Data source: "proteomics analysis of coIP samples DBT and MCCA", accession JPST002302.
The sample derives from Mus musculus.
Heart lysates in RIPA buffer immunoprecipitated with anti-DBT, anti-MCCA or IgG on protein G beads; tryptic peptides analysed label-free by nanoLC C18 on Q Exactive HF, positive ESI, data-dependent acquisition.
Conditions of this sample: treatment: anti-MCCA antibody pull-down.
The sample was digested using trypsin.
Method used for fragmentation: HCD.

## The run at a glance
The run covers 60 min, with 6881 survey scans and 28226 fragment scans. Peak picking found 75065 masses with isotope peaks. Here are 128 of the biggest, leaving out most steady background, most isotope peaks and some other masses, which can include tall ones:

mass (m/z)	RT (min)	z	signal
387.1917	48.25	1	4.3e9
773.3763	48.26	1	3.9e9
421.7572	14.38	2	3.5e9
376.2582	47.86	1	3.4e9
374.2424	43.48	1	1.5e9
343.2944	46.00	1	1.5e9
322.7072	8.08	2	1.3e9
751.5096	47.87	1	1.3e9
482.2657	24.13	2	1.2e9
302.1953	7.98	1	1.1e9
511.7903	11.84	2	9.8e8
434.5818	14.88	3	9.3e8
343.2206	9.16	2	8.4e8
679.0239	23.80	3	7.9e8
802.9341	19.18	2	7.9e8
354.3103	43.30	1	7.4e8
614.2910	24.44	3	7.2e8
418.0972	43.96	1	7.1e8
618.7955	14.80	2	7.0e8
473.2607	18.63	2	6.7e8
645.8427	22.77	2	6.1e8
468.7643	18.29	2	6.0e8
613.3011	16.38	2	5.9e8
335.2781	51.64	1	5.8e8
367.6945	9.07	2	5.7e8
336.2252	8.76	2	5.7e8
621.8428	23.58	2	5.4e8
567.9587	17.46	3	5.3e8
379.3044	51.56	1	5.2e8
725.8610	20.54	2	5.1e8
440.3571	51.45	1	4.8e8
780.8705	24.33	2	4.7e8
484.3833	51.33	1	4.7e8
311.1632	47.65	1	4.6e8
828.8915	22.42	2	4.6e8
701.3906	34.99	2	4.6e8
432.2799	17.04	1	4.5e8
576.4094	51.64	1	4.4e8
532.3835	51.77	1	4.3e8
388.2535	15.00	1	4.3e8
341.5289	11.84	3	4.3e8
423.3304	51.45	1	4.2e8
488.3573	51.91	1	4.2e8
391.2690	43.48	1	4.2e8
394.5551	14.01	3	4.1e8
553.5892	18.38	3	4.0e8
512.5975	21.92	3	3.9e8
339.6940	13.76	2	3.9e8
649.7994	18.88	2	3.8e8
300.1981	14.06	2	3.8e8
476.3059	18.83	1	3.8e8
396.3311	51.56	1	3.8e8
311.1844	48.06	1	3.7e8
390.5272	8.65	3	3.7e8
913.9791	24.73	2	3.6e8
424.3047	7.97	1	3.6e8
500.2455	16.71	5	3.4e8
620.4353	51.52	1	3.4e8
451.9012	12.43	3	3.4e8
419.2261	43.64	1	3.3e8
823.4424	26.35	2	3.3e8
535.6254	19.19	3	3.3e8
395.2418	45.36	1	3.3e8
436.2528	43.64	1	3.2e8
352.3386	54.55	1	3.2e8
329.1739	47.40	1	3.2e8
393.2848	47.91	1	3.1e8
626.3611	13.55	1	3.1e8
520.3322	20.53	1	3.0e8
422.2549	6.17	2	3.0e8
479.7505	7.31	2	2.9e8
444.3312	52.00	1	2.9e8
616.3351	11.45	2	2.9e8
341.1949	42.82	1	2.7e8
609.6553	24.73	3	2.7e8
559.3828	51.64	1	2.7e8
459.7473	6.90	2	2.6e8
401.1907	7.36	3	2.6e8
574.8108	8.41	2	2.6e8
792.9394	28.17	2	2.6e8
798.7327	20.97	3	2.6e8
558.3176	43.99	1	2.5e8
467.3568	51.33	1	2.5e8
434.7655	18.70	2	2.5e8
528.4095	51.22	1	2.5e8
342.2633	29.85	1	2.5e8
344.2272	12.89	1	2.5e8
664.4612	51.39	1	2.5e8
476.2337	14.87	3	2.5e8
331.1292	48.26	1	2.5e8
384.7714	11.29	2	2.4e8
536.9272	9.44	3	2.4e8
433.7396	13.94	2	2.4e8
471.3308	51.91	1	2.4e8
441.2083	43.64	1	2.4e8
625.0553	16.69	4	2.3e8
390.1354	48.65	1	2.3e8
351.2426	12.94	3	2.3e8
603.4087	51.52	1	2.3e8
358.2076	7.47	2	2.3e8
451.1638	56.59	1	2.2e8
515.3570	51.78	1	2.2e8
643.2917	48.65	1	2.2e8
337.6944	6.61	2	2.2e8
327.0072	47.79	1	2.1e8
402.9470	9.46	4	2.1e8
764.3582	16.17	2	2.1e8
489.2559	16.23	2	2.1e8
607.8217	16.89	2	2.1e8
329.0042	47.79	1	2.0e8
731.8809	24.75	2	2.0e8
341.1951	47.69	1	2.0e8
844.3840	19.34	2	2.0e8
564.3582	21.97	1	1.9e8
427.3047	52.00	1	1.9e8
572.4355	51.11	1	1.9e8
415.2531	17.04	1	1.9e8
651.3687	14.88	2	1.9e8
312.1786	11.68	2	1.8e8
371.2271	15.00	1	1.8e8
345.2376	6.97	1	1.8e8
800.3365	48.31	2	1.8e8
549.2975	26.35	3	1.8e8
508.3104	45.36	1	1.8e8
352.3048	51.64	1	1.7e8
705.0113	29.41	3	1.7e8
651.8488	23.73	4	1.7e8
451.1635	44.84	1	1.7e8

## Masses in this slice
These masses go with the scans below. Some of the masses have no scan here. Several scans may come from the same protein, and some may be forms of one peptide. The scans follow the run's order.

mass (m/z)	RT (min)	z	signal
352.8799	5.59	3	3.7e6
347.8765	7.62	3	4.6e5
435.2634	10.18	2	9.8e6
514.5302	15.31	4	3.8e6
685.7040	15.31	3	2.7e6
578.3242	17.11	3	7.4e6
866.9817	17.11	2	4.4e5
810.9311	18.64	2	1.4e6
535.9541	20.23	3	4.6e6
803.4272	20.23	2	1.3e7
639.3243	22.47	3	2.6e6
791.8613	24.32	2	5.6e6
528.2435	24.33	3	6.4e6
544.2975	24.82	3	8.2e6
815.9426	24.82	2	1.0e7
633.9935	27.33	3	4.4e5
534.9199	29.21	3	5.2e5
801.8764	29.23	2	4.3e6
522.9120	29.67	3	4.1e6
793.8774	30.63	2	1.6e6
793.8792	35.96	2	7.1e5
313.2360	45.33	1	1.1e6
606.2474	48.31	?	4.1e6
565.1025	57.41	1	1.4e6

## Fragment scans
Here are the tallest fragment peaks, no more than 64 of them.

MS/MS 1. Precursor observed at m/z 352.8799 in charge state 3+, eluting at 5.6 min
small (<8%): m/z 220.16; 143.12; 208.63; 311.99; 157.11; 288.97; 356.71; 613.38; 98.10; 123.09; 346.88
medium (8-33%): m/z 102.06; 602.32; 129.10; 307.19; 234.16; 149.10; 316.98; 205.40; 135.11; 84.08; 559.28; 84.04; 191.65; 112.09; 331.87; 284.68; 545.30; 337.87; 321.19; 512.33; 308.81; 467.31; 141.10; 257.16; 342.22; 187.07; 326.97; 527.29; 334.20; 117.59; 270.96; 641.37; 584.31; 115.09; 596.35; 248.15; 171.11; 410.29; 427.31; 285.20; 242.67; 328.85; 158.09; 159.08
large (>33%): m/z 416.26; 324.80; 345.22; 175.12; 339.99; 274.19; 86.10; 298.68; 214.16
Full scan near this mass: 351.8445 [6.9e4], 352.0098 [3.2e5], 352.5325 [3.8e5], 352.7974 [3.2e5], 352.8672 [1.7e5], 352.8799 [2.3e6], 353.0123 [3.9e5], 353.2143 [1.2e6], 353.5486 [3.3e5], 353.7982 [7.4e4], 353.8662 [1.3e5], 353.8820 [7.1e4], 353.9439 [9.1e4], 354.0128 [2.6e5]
Leading candidate: RK(cam)LGEAAVR
Estimated confidence: more likely than not
From: Methylcrotonoyl-CoA carboxylase subunit alpha, mitochondrial (Mccc1, Q99MR8), if the peptide is right
Fragment matches:
84.04 imm E-H2O
86.10 imm L/I
102.06 imm E
112.09 imm R-NH3
157.11 y1-H2O
158.09 y1-NH3
175.12 y1
208.63 y4(2+)
248.15 b4-NH3(2+)
257.16 y2-NH3
274.19 y2
321.19 b5(2+)
342.22 b2
345.22 y3
346.88 p-H2O(3+)
356.71 b6(2+)
416.26 y4
427.31 a3
512.33 b4
527.29 y5-H2O
545.30 y5
584.31 y6-H2O
602.32 y6
613.38 a5
641.37 b5

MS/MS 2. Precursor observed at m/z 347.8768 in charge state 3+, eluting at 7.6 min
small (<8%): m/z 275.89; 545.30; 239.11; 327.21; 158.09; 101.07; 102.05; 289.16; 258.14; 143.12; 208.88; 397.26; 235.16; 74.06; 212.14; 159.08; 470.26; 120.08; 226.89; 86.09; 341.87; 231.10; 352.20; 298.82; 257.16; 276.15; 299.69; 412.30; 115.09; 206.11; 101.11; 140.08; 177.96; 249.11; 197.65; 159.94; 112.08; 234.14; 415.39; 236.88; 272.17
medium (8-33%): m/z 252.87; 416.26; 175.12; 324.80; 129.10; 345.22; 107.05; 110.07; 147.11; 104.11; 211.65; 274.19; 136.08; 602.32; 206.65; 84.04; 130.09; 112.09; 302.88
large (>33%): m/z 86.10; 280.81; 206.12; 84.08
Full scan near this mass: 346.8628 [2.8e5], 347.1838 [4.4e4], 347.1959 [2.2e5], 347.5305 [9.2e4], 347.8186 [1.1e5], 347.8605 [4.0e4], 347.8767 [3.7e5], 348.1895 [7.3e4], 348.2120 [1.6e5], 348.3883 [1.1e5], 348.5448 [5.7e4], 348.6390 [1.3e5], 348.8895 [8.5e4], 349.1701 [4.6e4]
Leading candidate: (ac)-RKLGEAAVR
Estimated confidence: about even
Not ruled out: RK(ac)LGEAAVR - less likely
From: Methylcrotonoyl-CoA carboxylase subunit alpha, mitochondrial (Mccc1, Q99MR8), if the peptide is right
Fragment matches under the best match:
84.04 imm E-H2O
84.08 imm K-NH3
86.10 imm L/I
101.11 imm K
102.05 imm E
112.09 imm R-NH3
158.09 y1-NH3
175.12 y1
211.65 b3-H2O(2+)
212.14 b3-NH3(2+)
257.16 y2-NH3
274.19 y2
327.21 b2
341.87 p-H2O(3+)
345.22 y3
412.30 a3
416.26 y4
545.30 y5
602.32 y6

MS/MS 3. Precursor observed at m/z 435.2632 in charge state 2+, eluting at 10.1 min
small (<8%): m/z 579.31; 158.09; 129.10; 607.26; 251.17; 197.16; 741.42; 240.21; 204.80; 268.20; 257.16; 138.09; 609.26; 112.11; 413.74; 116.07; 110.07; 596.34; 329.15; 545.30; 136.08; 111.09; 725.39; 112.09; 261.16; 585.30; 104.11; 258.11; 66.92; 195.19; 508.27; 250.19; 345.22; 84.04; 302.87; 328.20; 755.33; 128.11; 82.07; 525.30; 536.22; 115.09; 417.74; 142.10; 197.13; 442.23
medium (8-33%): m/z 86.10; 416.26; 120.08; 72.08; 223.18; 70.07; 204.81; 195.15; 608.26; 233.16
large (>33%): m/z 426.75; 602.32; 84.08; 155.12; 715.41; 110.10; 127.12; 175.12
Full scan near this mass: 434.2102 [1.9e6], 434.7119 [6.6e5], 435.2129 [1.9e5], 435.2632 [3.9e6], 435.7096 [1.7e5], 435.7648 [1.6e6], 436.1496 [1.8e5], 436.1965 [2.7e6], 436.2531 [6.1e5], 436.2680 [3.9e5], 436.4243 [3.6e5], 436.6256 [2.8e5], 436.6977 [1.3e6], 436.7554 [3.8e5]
Leading candidate: (+26)-KLGEAAVR
Estimated confidence: highly likely
From: Methylcrotonoyl-CoA carboxylase subunit alpha, mitochondrial (Mccc1, Q99MR8)
Fragment matches:
72.08 imm V
84.04 imm E-H2O
84.08 imm K-NH3
86.10 imm L/I
112.09 imm R-NH3
127.12 a1
155.12 b1
158.09 y1-NH3
175.12 y1
240.21 a2
250.19 b2-H2O
251.17 b2-NH3
257.16 y2-NH3
258.11 internal GEA
268.20 b2
328.20 y3-NH3
329.15 internal GEAA
345.22 y3
416.26 y4
426.75 p-NH3(2+)
508.27 b5-NH3
525.30 b5
545.30 y5
579.31 b6-NH3
585.30 y6-NH3
596.34 b6
602.32 y6
715.41 y7

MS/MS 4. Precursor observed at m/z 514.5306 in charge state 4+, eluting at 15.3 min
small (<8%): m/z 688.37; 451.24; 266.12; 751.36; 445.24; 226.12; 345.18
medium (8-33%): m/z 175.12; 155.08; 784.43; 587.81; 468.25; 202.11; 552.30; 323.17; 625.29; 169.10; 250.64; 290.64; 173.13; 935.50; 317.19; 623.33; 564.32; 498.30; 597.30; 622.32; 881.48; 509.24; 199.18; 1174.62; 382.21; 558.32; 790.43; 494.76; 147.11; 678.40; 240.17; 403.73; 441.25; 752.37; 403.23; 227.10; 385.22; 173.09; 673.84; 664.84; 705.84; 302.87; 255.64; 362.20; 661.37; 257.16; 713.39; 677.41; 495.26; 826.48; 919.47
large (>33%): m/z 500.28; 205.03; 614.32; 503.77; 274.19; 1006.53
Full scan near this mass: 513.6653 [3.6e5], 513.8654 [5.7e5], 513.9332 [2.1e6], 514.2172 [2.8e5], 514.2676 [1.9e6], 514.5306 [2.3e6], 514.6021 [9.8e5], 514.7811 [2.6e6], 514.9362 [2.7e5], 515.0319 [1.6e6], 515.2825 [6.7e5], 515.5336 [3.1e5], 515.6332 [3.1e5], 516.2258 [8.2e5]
Leading candidate: HQK(cam)IIEEAPAPGINPEVR
Estimated confidence: highly likely
From: Methylcrotonoyl-CoA carboxylase subunit alpha, mitochondrial (Mccc1, Q99MR8)
Fragment matches:
155.08 internal PG
169.10 internal AP
175.12 y1
226.12 internal APG
227.10 internal PE
250.64 y4(2+)
257.16 y2-NH3
266.12 b2
274.19 y2
323.17 internal PAPG
382.21 internal PGIN
385.22 y3-H2O
403.23 y3
403.73 b6(2+)
441.25 y8(2+)
451.24 b3
468.25 b7(2+)
494.76 b8-H2O(2+)
495.26 b8-NH3(2+)
500.28 y4
503.77 b8(2+)
552.30 b9(2+)
564.32 b4
587.81 b10(2+)
597.30 y5-NH3
614.32 y5
677.41 b5
784.43 y7
881.48 y8
935.50 b7
1006.53 b8
1174.62 b10

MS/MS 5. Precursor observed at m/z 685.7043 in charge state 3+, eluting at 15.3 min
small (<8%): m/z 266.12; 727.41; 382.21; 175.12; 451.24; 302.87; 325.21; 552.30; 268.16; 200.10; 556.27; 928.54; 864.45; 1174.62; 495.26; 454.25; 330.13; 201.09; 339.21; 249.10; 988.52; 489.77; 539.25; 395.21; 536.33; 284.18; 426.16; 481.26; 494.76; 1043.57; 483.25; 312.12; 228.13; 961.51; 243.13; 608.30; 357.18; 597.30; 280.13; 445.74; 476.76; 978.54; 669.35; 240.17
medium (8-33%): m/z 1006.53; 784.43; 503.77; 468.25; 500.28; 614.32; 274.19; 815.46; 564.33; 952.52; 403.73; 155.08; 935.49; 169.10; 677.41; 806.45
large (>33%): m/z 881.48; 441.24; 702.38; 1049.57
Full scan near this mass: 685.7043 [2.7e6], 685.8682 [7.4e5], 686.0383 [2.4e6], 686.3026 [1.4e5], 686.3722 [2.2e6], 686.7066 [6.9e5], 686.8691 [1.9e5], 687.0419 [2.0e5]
The same neutral mass as scan 4, at another charge and at about the same time. The peaks in common include that scan's b10, y1, y2, y4, y5, y7, y8 and y8(2+).
Leading candidate: HQK(cam)IIEEAPAPGINPEVR
Estimated confidence: highly likely
From: Methylcrotonoyl-CoA carboxylase subunit alpha, mitochondrial (Mccc1, Q99MR8)
Fragment matches:
155.08 internal PG
169.10 internal AP
175.12 y1
201.09 internal EA
228.13 internal IN
243.13 internal IE
249.10 b2-NH3
266.12 b2
268.16 internal PGI
274.19 y2
312.12 internal EEA-H2O
330.13 internal EEA
339.21 b5(2+)
382.21 internal PGIN
395.21 b6-NH3(2+)
403.73 b6(2+)
441.24 y8(2+)
451.24 b3
468.25 b7(2+)
476.76 y9(2+)
483.25 y4-NH3
494.76 b8-H2O(2+)
495.26 b8-NH3(2+)
500.28 y4
503.77 b8(2+)
536.33 a4
552.30 b9(2+)
564.33 b4
597.30 y5-NH3
608.30 internal PGINPE
614.32 y5
677.41 b5
727.41 y6
784.43 y7
806.45 b6
864.45 y8-NH3
881.48 y8
935.49 b7
952.52 y9
978.54 a8
988.52 b8-H2O
1006.53 b8
1049.57 y10
1174.62 b10

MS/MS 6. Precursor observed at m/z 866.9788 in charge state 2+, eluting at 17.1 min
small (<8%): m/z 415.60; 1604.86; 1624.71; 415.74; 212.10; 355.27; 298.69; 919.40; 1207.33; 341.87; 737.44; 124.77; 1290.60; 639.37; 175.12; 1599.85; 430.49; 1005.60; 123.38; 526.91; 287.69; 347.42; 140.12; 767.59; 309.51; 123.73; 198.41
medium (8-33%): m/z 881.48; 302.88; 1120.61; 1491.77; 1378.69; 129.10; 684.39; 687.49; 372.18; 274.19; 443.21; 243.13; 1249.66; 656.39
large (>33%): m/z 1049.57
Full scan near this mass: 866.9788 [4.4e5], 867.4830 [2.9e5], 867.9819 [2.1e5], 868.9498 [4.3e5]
Against scan 5, the neutral mass is about 322.15 Da lighter. The peaks in common include that scan's y1, y2, y8 and y10. Moved by the same mass: that scan's b5 to 355.27 (b3 here), b8 to 684.39 (b6 here).
Leading candidate: KIIEEAPAPGINPEVR
Estimated confidence: almost certain
From: Methylcrotonoyl-CoA carboxylase subunit alpha, mitochondrial (Mccc1, Q99MR8)
Fragment matches:
175.12 y1
212.10 internal NP
243.13 internal IE
274.19 y2
355.27 b3
372.18 internal IEE
443.21 internal IEEA
656.39 a6
684.39 b6
881.48 y8
1049.57 y10
1120.61 y11
1249.66 y12
1378.69 y13
1491.77 y14
1604.86 y15

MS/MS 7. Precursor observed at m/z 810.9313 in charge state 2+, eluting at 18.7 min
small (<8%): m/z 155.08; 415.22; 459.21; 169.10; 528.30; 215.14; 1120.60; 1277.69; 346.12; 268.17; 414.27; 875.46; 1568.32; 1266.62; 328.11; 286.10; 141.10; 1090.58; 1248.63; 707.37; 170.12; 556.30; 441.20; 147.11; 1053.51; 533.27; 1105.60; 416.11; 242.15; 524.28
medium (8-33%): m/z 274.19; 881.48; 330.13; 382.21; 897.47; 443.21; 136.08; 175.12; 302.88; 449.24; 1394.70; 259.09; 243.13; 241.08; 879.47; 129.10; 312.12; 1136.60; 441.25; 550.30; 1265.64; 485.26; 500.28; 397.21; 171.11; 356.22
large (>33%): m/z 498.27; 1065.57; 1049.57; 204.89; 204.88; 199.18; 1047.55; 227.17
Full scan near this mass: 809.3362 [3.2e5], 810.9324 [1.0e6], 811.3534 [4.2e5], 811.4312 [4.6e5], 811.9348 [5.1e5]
Against scan 5, the neutral mass is about 434.24 Da lighter. Shared peaks include scan 5's y1, y2 and y4.
Leading candidate: IIEEAPAP(ox)GINPEVR
Estimated confidence: more likely than not
From: Methylcrotonoyl-CoA carboxylase subunit alpha, mitochondrial (Mccc1, Q99MR8), if the peptide is right
Fragment matches:
175.12 y1
199.18 a2
227.17 b2
274.19 y2
312.12 internal EEA-H2O
330.13 internal EEA
356.22 b3
382.21 internal GINP
443.21 internal IEEA
449.24 y8(2+)
485.26 b4
500.28 y4
524.28 y10-H2O(2+)
528.30 a5
556.30 b5
879.47 y8-H2O
897.47 y8
1047.55 y10-H2O
1065.57 y10
1136.60 y11
1248.63 y12-NH3
1265.64 y12
1394.70 y13

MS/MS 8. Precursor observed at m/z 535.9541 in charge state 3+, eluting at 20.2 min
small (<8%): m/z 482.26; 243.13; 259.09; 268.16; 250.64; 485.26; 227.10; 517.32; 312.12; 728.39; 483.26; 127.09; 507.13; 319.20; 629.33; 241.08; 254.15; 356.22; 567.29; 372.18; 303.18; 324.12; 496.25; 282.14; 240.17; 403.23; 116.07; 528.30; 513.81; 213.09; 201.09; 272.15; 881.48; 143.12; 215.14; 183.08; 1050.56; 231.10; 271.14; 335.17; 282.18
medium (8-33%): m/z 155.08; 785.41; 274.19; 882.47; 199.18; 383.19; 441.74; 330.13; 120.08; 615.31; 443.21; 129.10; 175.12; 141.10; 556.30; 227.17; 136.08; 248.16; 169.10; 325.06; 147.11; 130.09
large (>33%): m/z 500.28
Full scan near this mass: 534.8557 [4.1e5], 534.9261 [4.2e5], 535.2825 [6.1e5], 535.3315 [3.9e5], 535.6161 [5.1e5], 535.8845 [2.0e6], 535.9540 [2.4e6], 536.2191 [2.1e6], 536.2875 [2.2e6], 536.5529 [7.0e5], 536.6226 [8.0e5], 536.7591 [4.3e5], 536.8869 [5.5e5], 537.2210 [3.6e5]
Against scan 5, the neutral mass is about 449.25 Da lighter. Recurring here: that scan's y1, y2 and y4.
Leading candidate: IIEEAPAPGIN(deam)PEVR
Estimated confidence: almost certain
From: Methylcrotonoyl-CoA carboxylase subunit alpha, mitochondrial (Mccc1, Q99MR8)
Fragment matches:
127.09 internal PG-CO
141.10 internal AP-CO
155.08 internal PG
169.10 internal AP
175.12 y1
183.08 internal EA-H2O
199.18 a2
201.09 internal EA
213.09 internal N(deam)P
215.14 internal IE-CO
227.10 internal PE
227.17 b2
231.10 internal EE-CO
241.08 internal EE-H2O
243.13 internal IE
250.64 y4(2+)
259.09 internal EE
268.16 internal PGI
274.19 y2
312.12 internal EEA-H2O
330.13 internal EEA
356.22 b3
372.18 internal IEE
383.19 internal PGIN(deam)
403.23 y3
441.74 y8(2+)
443.21 internal IEEA
483.26 y4-NH3
485.26 b4
500.28 y4
528.30 a5
556.30 b5
615.31 y5
728.39 y6
785.41 y7
882.47 y8
1050.56 y10

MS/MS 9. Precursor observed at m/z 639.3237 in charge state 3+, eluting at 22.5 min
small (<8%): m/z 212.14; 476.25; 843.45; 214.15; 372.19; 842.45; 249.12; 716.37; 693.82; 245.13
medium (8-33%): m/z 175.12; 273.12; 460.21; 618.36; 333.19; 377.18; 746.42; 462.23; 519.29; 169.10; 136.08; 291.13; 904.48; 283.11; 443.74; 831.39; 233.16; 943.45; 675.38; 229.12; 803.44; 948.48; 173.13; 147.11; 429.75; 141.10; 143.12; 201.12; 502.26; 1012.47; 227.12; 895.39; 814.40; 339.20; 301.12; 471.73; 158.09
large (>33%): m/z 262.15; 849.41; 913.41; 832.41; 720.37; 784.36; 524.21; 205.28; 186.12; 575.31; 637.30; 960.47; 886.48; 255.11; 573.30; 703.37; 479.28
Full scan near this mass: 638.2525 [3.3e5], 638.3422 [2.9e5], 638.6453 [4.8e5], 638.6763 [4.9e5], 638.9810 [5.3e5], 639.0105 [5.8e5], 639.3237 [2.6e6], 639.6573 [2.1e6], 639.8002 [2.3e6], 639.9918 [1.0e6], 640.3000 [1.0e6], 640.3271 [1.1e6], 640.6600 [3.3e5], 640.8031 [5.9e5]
Leading candidate: AVK(cam)YVGAGTVEFIM(ox)DSR
Estimated confidence: more likely than not
From: Methylcrotonoyl-CoA carboxylase subunit alpha, mitochondrial (Mccc1, Q99MR8), if the peptide is right
Fragment matches:
136.08 imm Y
143.12 a2
158.09 y1-NH3
173.13 internal TV-CO
175.12 y1
201.12 internal TV
229.12 internal VE
245.13 y2-NH3
262.15 y2
339.20 b3-NH3
377.18 y3
443.74 b9-H2O(2+)
460.21 y4-CH4SO
502.26 b4-NH3
519.29 b4
524.21 y4
573.30 y5-CH4SO
618.36 b5
637.30 y5
675.38 b6
720.37 y6-CH4SO
746.42 b7
784.36 y6
803.44 b8
849.41 y7-CH4SO
886.48 b9-H2O
895.39 y7-H2O
904.48 b9
913.41 y7
948.48 y8-CH4SO
1012.47 y8

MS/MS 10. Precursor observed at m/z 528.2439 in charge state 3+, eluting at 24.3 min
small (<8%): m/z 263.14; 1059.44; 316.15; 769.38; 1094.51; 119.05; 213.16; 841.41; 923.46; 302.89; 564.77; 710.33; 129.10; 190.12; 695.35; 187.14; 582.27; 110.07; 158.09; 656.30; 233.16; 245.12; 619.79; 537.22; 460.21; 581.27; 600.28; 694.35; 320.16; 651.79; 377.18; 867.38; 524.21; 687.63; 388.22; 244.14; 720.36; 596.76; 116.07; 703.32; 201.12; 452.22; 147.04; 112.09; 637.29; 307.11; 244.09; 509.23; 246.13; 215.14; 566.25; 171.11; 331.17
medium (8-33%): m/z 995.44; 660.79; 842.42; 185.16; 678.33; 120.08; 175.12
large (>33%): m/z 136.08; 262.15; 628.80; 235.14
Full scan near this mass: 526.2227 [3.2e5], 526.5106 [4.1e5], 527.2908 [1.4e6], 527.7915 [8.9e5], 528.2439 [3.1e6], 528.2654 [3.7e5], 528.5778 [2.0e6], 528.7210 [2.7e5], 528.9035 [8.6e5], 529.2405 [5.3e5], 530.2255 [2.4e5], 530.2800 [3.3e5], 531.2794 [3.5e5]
Leading candidate: YVGAGTVEFIM(ox)DSR plus a sodium ion in place of a proton (+21.982 Da), site not determined
Estimated confidence: highly likely
From: Methylcrotonoyl-CoA carboxylase subunit alpha, mitochondrial (Mccc1, Q99MR8)
Fragment matches:
112.09 imm R-NH3
120.08 imm F
136.08 imm Y
158.09 y1-NH3
175.12 y1
201.12 internal TV
235.14 a2
244.14 y2-H2O
245.12 y2-NH3
262.15 y2
263.14 b2
320.16 b3
377.18 y3
460.21 y4-CH4SO
524.21 y4
564.77 y10-CH4SO(2+)
596.76 y10(2+)
628.80 y12-CH4SO(2+)
637.29 y5
651.79 y12-H2O(2+)
660.79 y12(2+)
678.33 y13-CH4SO(2+)
710.33 y13(2+)
720.36 y6-CH4SO

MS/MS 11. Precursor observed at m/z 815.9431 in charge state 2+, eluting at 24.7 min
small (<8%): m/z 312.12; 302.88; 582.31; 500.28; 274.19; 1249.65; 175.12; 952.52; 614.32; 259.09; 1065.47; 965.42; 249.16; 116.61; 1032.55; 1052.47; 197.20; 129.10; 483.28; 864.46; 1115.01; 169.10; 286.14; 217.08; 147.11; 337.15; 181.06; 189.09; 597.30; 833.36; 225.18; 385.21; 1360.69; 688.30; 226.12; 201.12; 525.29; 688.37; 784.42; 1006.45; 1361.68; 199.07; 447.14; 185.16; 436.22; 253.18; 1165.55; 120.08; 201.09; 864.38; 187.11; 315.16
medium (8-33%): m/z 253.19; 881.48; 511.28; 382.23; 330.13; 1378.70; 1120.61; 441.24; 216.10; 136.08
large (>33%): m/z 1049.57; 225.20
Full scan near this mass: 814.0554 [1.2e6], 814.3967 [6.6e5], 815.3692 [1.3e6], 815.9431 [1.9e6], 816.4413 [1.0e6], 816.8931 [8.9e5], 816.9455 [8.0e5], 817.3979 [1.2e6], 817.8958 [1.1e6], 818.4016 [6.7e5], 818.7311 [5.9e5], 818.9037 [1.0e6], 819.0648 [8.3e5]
Against scan 8, the neutral mass is about 25.03 Da heavier. The peaks in common include that scan's y1, y2 and y4.
Leading candidate: (+26)-IIEEAPAPGINPEVR
Estimated confidence: highly likely
From: Methylcrotonoyl-CoA carboxylase subunit alpha, mitochondrial (Mccc1, Q99MR8)
Fragment matches:
169.10 internal AP
175.12 y1
201.09 internal EA
225.20 a2
226.12 internal APG
253.19 b2
259.09 internal EE
274.19 y2
312.12 internal EEA-H2O
330.13 internal EEA
382.23 b3
441.24 y8(2+)
483.28 a4
500.28 y4
511.28 b4
525.29 y10(2+)
582.31 b5
597.30 y5-NH3
614.32 y5
784.42 y7
864.46 y8-NH3
881.48 y8
952.52 y9
1032.55 y10-NH3
1049.57 y10
1120.61 y11
1249.65 y12
1360.69 y13-H2O
1378.70 y13

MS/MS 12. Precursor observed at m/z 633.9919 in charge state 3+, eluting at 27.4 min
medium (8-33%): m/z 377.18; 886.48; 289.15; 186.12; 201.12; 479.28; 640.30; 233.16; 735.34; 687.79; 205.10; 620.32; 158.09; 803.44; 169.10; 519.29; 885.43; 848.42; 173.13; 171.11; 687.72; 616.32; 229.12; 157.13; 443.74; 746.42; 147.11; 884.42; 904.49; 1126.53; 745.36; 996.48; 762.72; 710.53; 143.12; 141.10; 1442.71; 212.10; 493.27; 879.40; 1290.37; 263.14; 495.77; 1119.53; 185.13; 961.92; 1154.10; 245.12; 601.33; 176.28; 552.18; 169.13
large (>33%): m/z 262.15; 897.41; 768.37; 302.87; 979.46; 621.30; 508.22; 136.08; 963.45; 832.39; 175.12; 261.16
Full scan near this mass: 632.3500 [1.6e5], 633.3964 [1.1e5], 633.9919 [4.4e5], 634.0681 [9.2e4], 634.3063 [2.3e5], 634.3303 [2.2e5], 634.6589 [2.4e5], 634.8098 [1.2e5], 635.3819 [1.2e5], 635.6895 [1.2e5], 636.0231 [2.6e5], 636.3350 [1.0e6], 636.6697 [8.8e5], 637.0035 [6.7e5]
Relative to scan 10, the neutral mass is about 317.24 Da heavier. Shared peaks include scan 10's y1, y2 and y3.
Leading candidate: AVK(cam)YVGAGTVEFIMDSR
Estimated confidence: more likely than not
From: Methylcrotonoyl-CoA carboxylase subunit alpha, mitochondrial (Mccc1, Q99MR8), if the peptide is right
Fragment matches:
136.08 imm Y
143.12 a2
158.09 y1-NH3
171.11 b2
173.13 internal TV-CO
175.12 y1
201.12 internal TV
229.12 internal VE
233.16 internal FI-CO
245.12 y2-NH3
261.16 internal FI
262.15 y2
263.14 internal YV
377.18 y3
443.74 b9-H2O(2+)
493.27 b10-H2O(2+)
508.22 y4
519.29 b4
601.33 b5-NH3
621.30 y5
746.42 b7
768.37 y6
803.44 b8
879.40 y7-H2O
886.48 b9-H2O
897.41 y7
904.49 b9
979.46 y8-NH3
996.48 y8

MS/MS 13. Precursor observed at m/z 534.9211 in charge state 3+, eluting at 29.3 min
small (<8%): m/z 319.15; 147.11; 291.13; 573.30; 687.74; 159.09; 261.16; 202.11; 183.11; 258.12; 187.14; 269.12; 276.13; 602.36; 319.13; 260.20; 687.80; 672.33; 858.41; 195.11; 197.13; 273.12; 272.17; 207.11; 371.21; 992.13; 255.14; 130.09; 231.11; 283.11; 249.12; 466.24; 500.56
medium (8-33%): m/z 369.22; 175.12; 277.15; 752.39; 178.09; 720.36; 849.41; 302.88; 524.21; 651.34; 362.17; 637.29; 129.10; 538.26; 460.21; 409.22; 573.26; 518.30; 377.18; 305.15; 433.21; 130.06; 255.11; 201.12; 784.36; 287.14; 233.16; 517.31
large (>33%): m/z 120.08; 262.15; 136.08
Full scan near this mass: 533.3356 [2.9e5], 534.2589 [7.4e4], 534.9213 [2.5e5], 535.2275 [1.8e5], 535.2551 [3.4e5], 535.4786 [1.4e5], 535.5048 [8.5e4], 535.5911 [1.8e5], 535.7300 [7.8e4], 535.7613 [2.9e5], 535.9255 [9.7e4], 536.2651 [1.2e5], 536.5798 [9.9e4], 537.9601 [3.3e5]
Against scan 10, this peptide measures about 20.03 Da heavier. The peaks in common include that scan's y1, y2, y3, y4 and y5.
Leading candidate: (ac)-YVGAGTVEFIM(ox)DSR
Estimated confidence: highly likely
From: Methylcrotonoyl-CoA carboxylase subunit alpha, mitochondrial (Mccc1, Q99MR8)
Fragment matches:
120.08 imm F
136.08 imm Y
175.12 y1
178.09 a1
183.11 internal TV-H2O
201.12 internal TV
233.16 internal FI-CO
261.16 internal FI
262.15 y2
277.15 a2
287.14 b2-H2O
305.15 b2
319.15 y5(2+)
362.17 b3
377.18 y3
433.21 b4
460.21 y4-CH4SO
524.21 y4
573.26 b6-H2O
637.29 y5
672.33 b7-H2O
720.36 y6-CH4SO
784.36 y6
849.41 y7-CH4SO

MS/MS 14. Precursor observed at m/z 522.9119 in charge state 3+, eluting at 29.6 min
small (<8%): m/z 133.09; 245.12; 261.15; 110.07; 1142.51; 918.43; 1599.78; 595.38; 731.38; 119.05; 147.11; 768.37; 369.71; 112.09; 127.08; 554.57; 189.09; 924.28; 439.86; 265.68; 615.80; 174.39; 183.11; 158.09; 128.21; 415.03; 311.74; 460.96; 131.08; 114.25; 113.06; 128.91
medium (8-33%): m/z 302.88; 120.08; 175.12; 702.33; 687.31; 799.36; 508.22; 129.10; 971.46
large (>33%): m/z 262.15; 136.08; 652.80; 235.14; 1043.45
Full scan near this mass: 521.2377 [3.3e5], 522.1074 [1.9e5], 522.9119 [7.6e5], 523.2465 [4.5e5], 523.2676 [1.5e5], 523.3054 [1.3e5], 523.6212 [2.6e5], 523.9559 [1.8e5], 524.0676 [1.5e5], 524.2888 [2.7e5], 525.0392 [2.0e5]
Leading candidate: YVGAGTVEFIMDSR with a sodium ion in place of a proton (+21.982 Da); the site is not settled
Estimated confidence: about even
From: Methylcrotonoyl-CoA carboxylase subunit alpha, mitochondrial (Mccc1, Q99MR8), if the peptide is right
Fragment matches:
112.09 imm R-NH3
120.08 imm F
136.08 imm Y
158.09 y1-NH3
175.12 y1
235.14 a2
262.15 y2
508.22 y4
652.80 y12(2+)
702.33 y13(2+)
768.37 y6
799.36 b8

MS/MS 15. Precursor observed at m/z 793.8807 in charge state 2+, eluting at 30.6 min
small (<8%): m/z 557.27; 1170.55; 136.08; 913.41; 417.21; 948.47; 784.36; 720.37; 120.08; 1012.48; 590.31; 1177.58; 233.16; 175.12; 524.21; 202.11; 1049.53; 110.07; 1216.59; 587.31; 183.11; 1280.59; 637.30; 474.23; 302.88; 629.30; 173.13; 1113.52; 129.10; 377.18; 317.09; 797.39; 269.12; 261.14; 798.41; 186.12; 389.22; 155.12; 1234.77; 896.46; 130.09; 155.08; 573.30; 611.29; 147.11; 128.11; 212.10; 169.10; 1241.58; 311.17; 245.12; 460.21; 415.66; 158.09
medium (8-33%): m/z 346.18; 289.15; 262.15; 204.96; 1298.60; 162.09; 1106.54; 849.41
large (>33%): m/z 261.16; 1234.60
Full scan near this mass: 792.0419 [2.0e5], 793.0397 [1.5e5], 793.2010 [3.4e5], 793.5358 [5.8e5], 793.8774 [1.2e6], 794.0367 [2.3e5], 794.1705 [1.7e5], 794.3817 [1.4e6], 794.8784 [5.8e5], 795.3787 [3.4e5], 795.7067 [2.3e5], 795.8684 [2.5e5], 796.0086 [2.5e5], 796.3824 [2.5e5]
Compared with scan 10, the neutral mass is about 4.04 Da heavier. Shared peaks include scan 10's y1, y2, y3, y4 and y5.
Leading candidate: (+26)-YVGAGTVEFIM(ox)DSR
Estimated confidence: highly likely
From: Methylcrotonoyl-CoA carboxylase subunit alpha, mitochondrial (Mccc1, Q99MR8)
Fragment matches:
120.08 imm F
136.08 imm Y
158.09 y1-NH3
162.09 a1
175.12 y1
245.12 y2-NH3
261.16 a2
262.15 y2
289.15 b2
346.18 b3
377.18 y3
389.22 a4
417.21 b4
460.21 y4-CH4SO
474.23 b5
524.21 y4
557.27 y9(2+)
637.30 y5
720.37 y6-CH4SO
784.36 y6
849.41 y7-CH4SO
913.41 y7
948.47 y8-CH4SO
1012.48 y8
1049.53 y9-CH4SO
1106.54 y10-CH4SO
1113.52 y9
1170.55 y10
1177.58 y11-CH4SO
1234.60 y12-CH4SO
1241.58 y11
1280.59 y12-H2O
1298.60 y12

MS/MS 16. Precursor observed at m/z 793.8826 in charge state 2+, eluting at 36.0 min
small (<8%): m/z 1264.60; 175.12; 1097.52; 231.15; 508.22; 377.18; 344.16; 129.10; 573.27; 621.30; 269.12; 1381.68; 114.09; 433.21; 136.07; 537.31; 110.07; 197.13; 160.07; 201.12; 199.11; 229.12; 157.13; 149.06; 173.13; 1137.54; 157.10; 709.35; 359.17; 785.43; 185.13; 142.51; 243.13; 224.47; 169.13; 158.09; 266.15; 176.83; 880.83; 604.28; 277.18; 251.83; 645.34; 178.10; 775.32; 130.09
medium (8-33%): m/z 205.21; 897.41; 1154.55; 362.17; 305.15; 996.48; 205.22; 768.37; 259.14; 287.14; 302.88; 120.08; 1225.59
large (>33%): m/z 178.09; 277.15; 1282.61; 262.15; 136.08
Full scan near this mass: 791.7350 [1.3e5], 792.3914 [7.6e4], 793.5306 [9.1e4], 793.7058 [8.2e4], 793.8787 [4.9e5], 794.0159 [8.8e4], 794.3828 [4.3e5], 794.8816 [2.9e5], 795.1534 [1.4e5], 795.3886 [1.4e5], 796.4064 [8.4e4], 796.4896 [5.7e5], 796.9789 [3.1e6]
Relative to scan 13, this peptide measures about 15.99 Da lighter. Shared peaks include scan 13's b2, b3, b4, y1, y2 and y3. Shifted by that mass: scan 13's y4 to 508.22, y5 to 621.30, y6 to 768.37.
Leading candidate: (ac)-YVGAGTVEFIMDSR
Estimated confidence: more likely than not
From: Methylcrotonoyl-CoA carboxylase subunit alpha, mitochondrial (Mccc1, Q99MR8), if the peptide is right
Fragment matches:
120.08 imm F
129.10 internal VG-CO
136.08 imm Y
157.10 internal VG
158.09 y1-NH3
173.13 internal TV-CO
175.12 y1
178.09 a1
201.12 internal TV
229.12 internal VE
262.15 y2
277.15 a2
287.14 b2-H2O
305.15 b2
344.16 b3-H2O
359.17 y3-H2O
362.17 b3
377.18 y3
433.21 b4
508.22 y4
573.27 b6-H2O
604.28 y5-NH3
621.30 y5
768.37 y6
897.41 y7
996.48 y8
1097.52 y9
1154.55 y10
1225.59 y11
1264.60 y12-H2O
1282.61 y12
1381.68 y13

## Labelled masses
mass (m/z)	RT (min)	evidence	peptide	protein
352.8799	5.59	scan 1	RK(cam)LGEAAVR (uncertain)	Mccc1, if the peptide is right
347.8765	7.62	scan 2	(ac)-RKLGEAAVR (uncertain)	Mccc1, if the peptide is right
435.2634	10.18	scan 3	(+26)-KLGEAAVR	Mccc1
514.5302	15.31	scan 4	HQK(cam)IIEEAPAPGINPEVR	Mccc1
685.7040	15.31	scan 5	HQK(cam)IIEEAPAPGINPEVR	Mccc1
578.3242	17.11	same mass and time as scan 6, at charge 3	KIIEEAPAPGINPEVR	Mccc1
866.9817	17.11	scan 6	KIIEEAPAPGINPEVR	Mccc1
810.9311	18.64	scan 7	IIEEAPAP(ox)GINPEVR (uncertain)	Mccc1, if the peptide is right
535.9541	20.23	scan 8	IIEEAPAPGIN(deam)PEVR	Mccc1
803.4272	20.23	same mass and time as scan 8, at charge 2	IIEEAPAPGIN(deam)PEVR	Mccc1
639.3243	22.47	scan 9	AVK(cam)YVGAGTVEFIM(ox)DSR (uncertain)	Mccc1, if the peptide is right
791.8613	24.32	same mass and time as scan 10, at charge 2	YVGAGTVEFIM(ox)DSR plus a sodium ion in place of a proton (+21.982 Da), site not determined	Mccc1
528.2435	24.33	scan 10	YVGAGTVEFIM(ox)DSR, carrying a sodium ion in place of a proton (+21.982 Da) at an undetermined site	Mccc1
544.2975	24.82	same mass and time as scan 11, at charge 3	(+26)-IIEEAPAPGINPEVR	Mccc1
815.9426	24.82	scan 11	(+26)-IIEEAPAPGINPEVR	Mccc1
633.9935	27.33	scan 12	AVK(cam)YVGAGTVEFIMDSR (uncertain)	Mccc1, if the peptide is right
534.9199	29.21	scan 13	(ac)-YVGAGTVEFIM(ox)DSR	Mccc1
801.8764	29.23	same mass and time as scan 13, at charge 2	(ac)-YVGAGTVEFIM(ox)DSR	Mccc1
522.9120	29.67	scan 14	YVGAGTVEFIMDSR + a sodium ion in place of a proton (+21.982 Da) (site open) (only a guess)	Mccc1, if the peptide is right
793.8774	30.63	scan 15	(+26)-YVGAGTVEFIM(ox)DSR	Mccc1
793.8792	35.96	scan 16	(ac)-YVGAGTVEFIMDSR (uncertain)	Mccc1, if the peptide is right
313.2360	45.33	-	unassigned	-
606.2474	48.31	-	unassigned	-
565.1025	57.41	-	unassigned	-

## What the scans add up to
- Scans 3, 4, 5, 6, 8, 10, 11, 13 and 15: 5 peptides of Methylcrotonoyl-CoA carboxylase subunit alpha, mitochondrial (Mccc1, Q99MR8). These scans cover residues 278-295, 297-304 and 311-324 of its 717 residues. Scans 1, 2, 7, 9, 12, 14 and 16 may belong here too.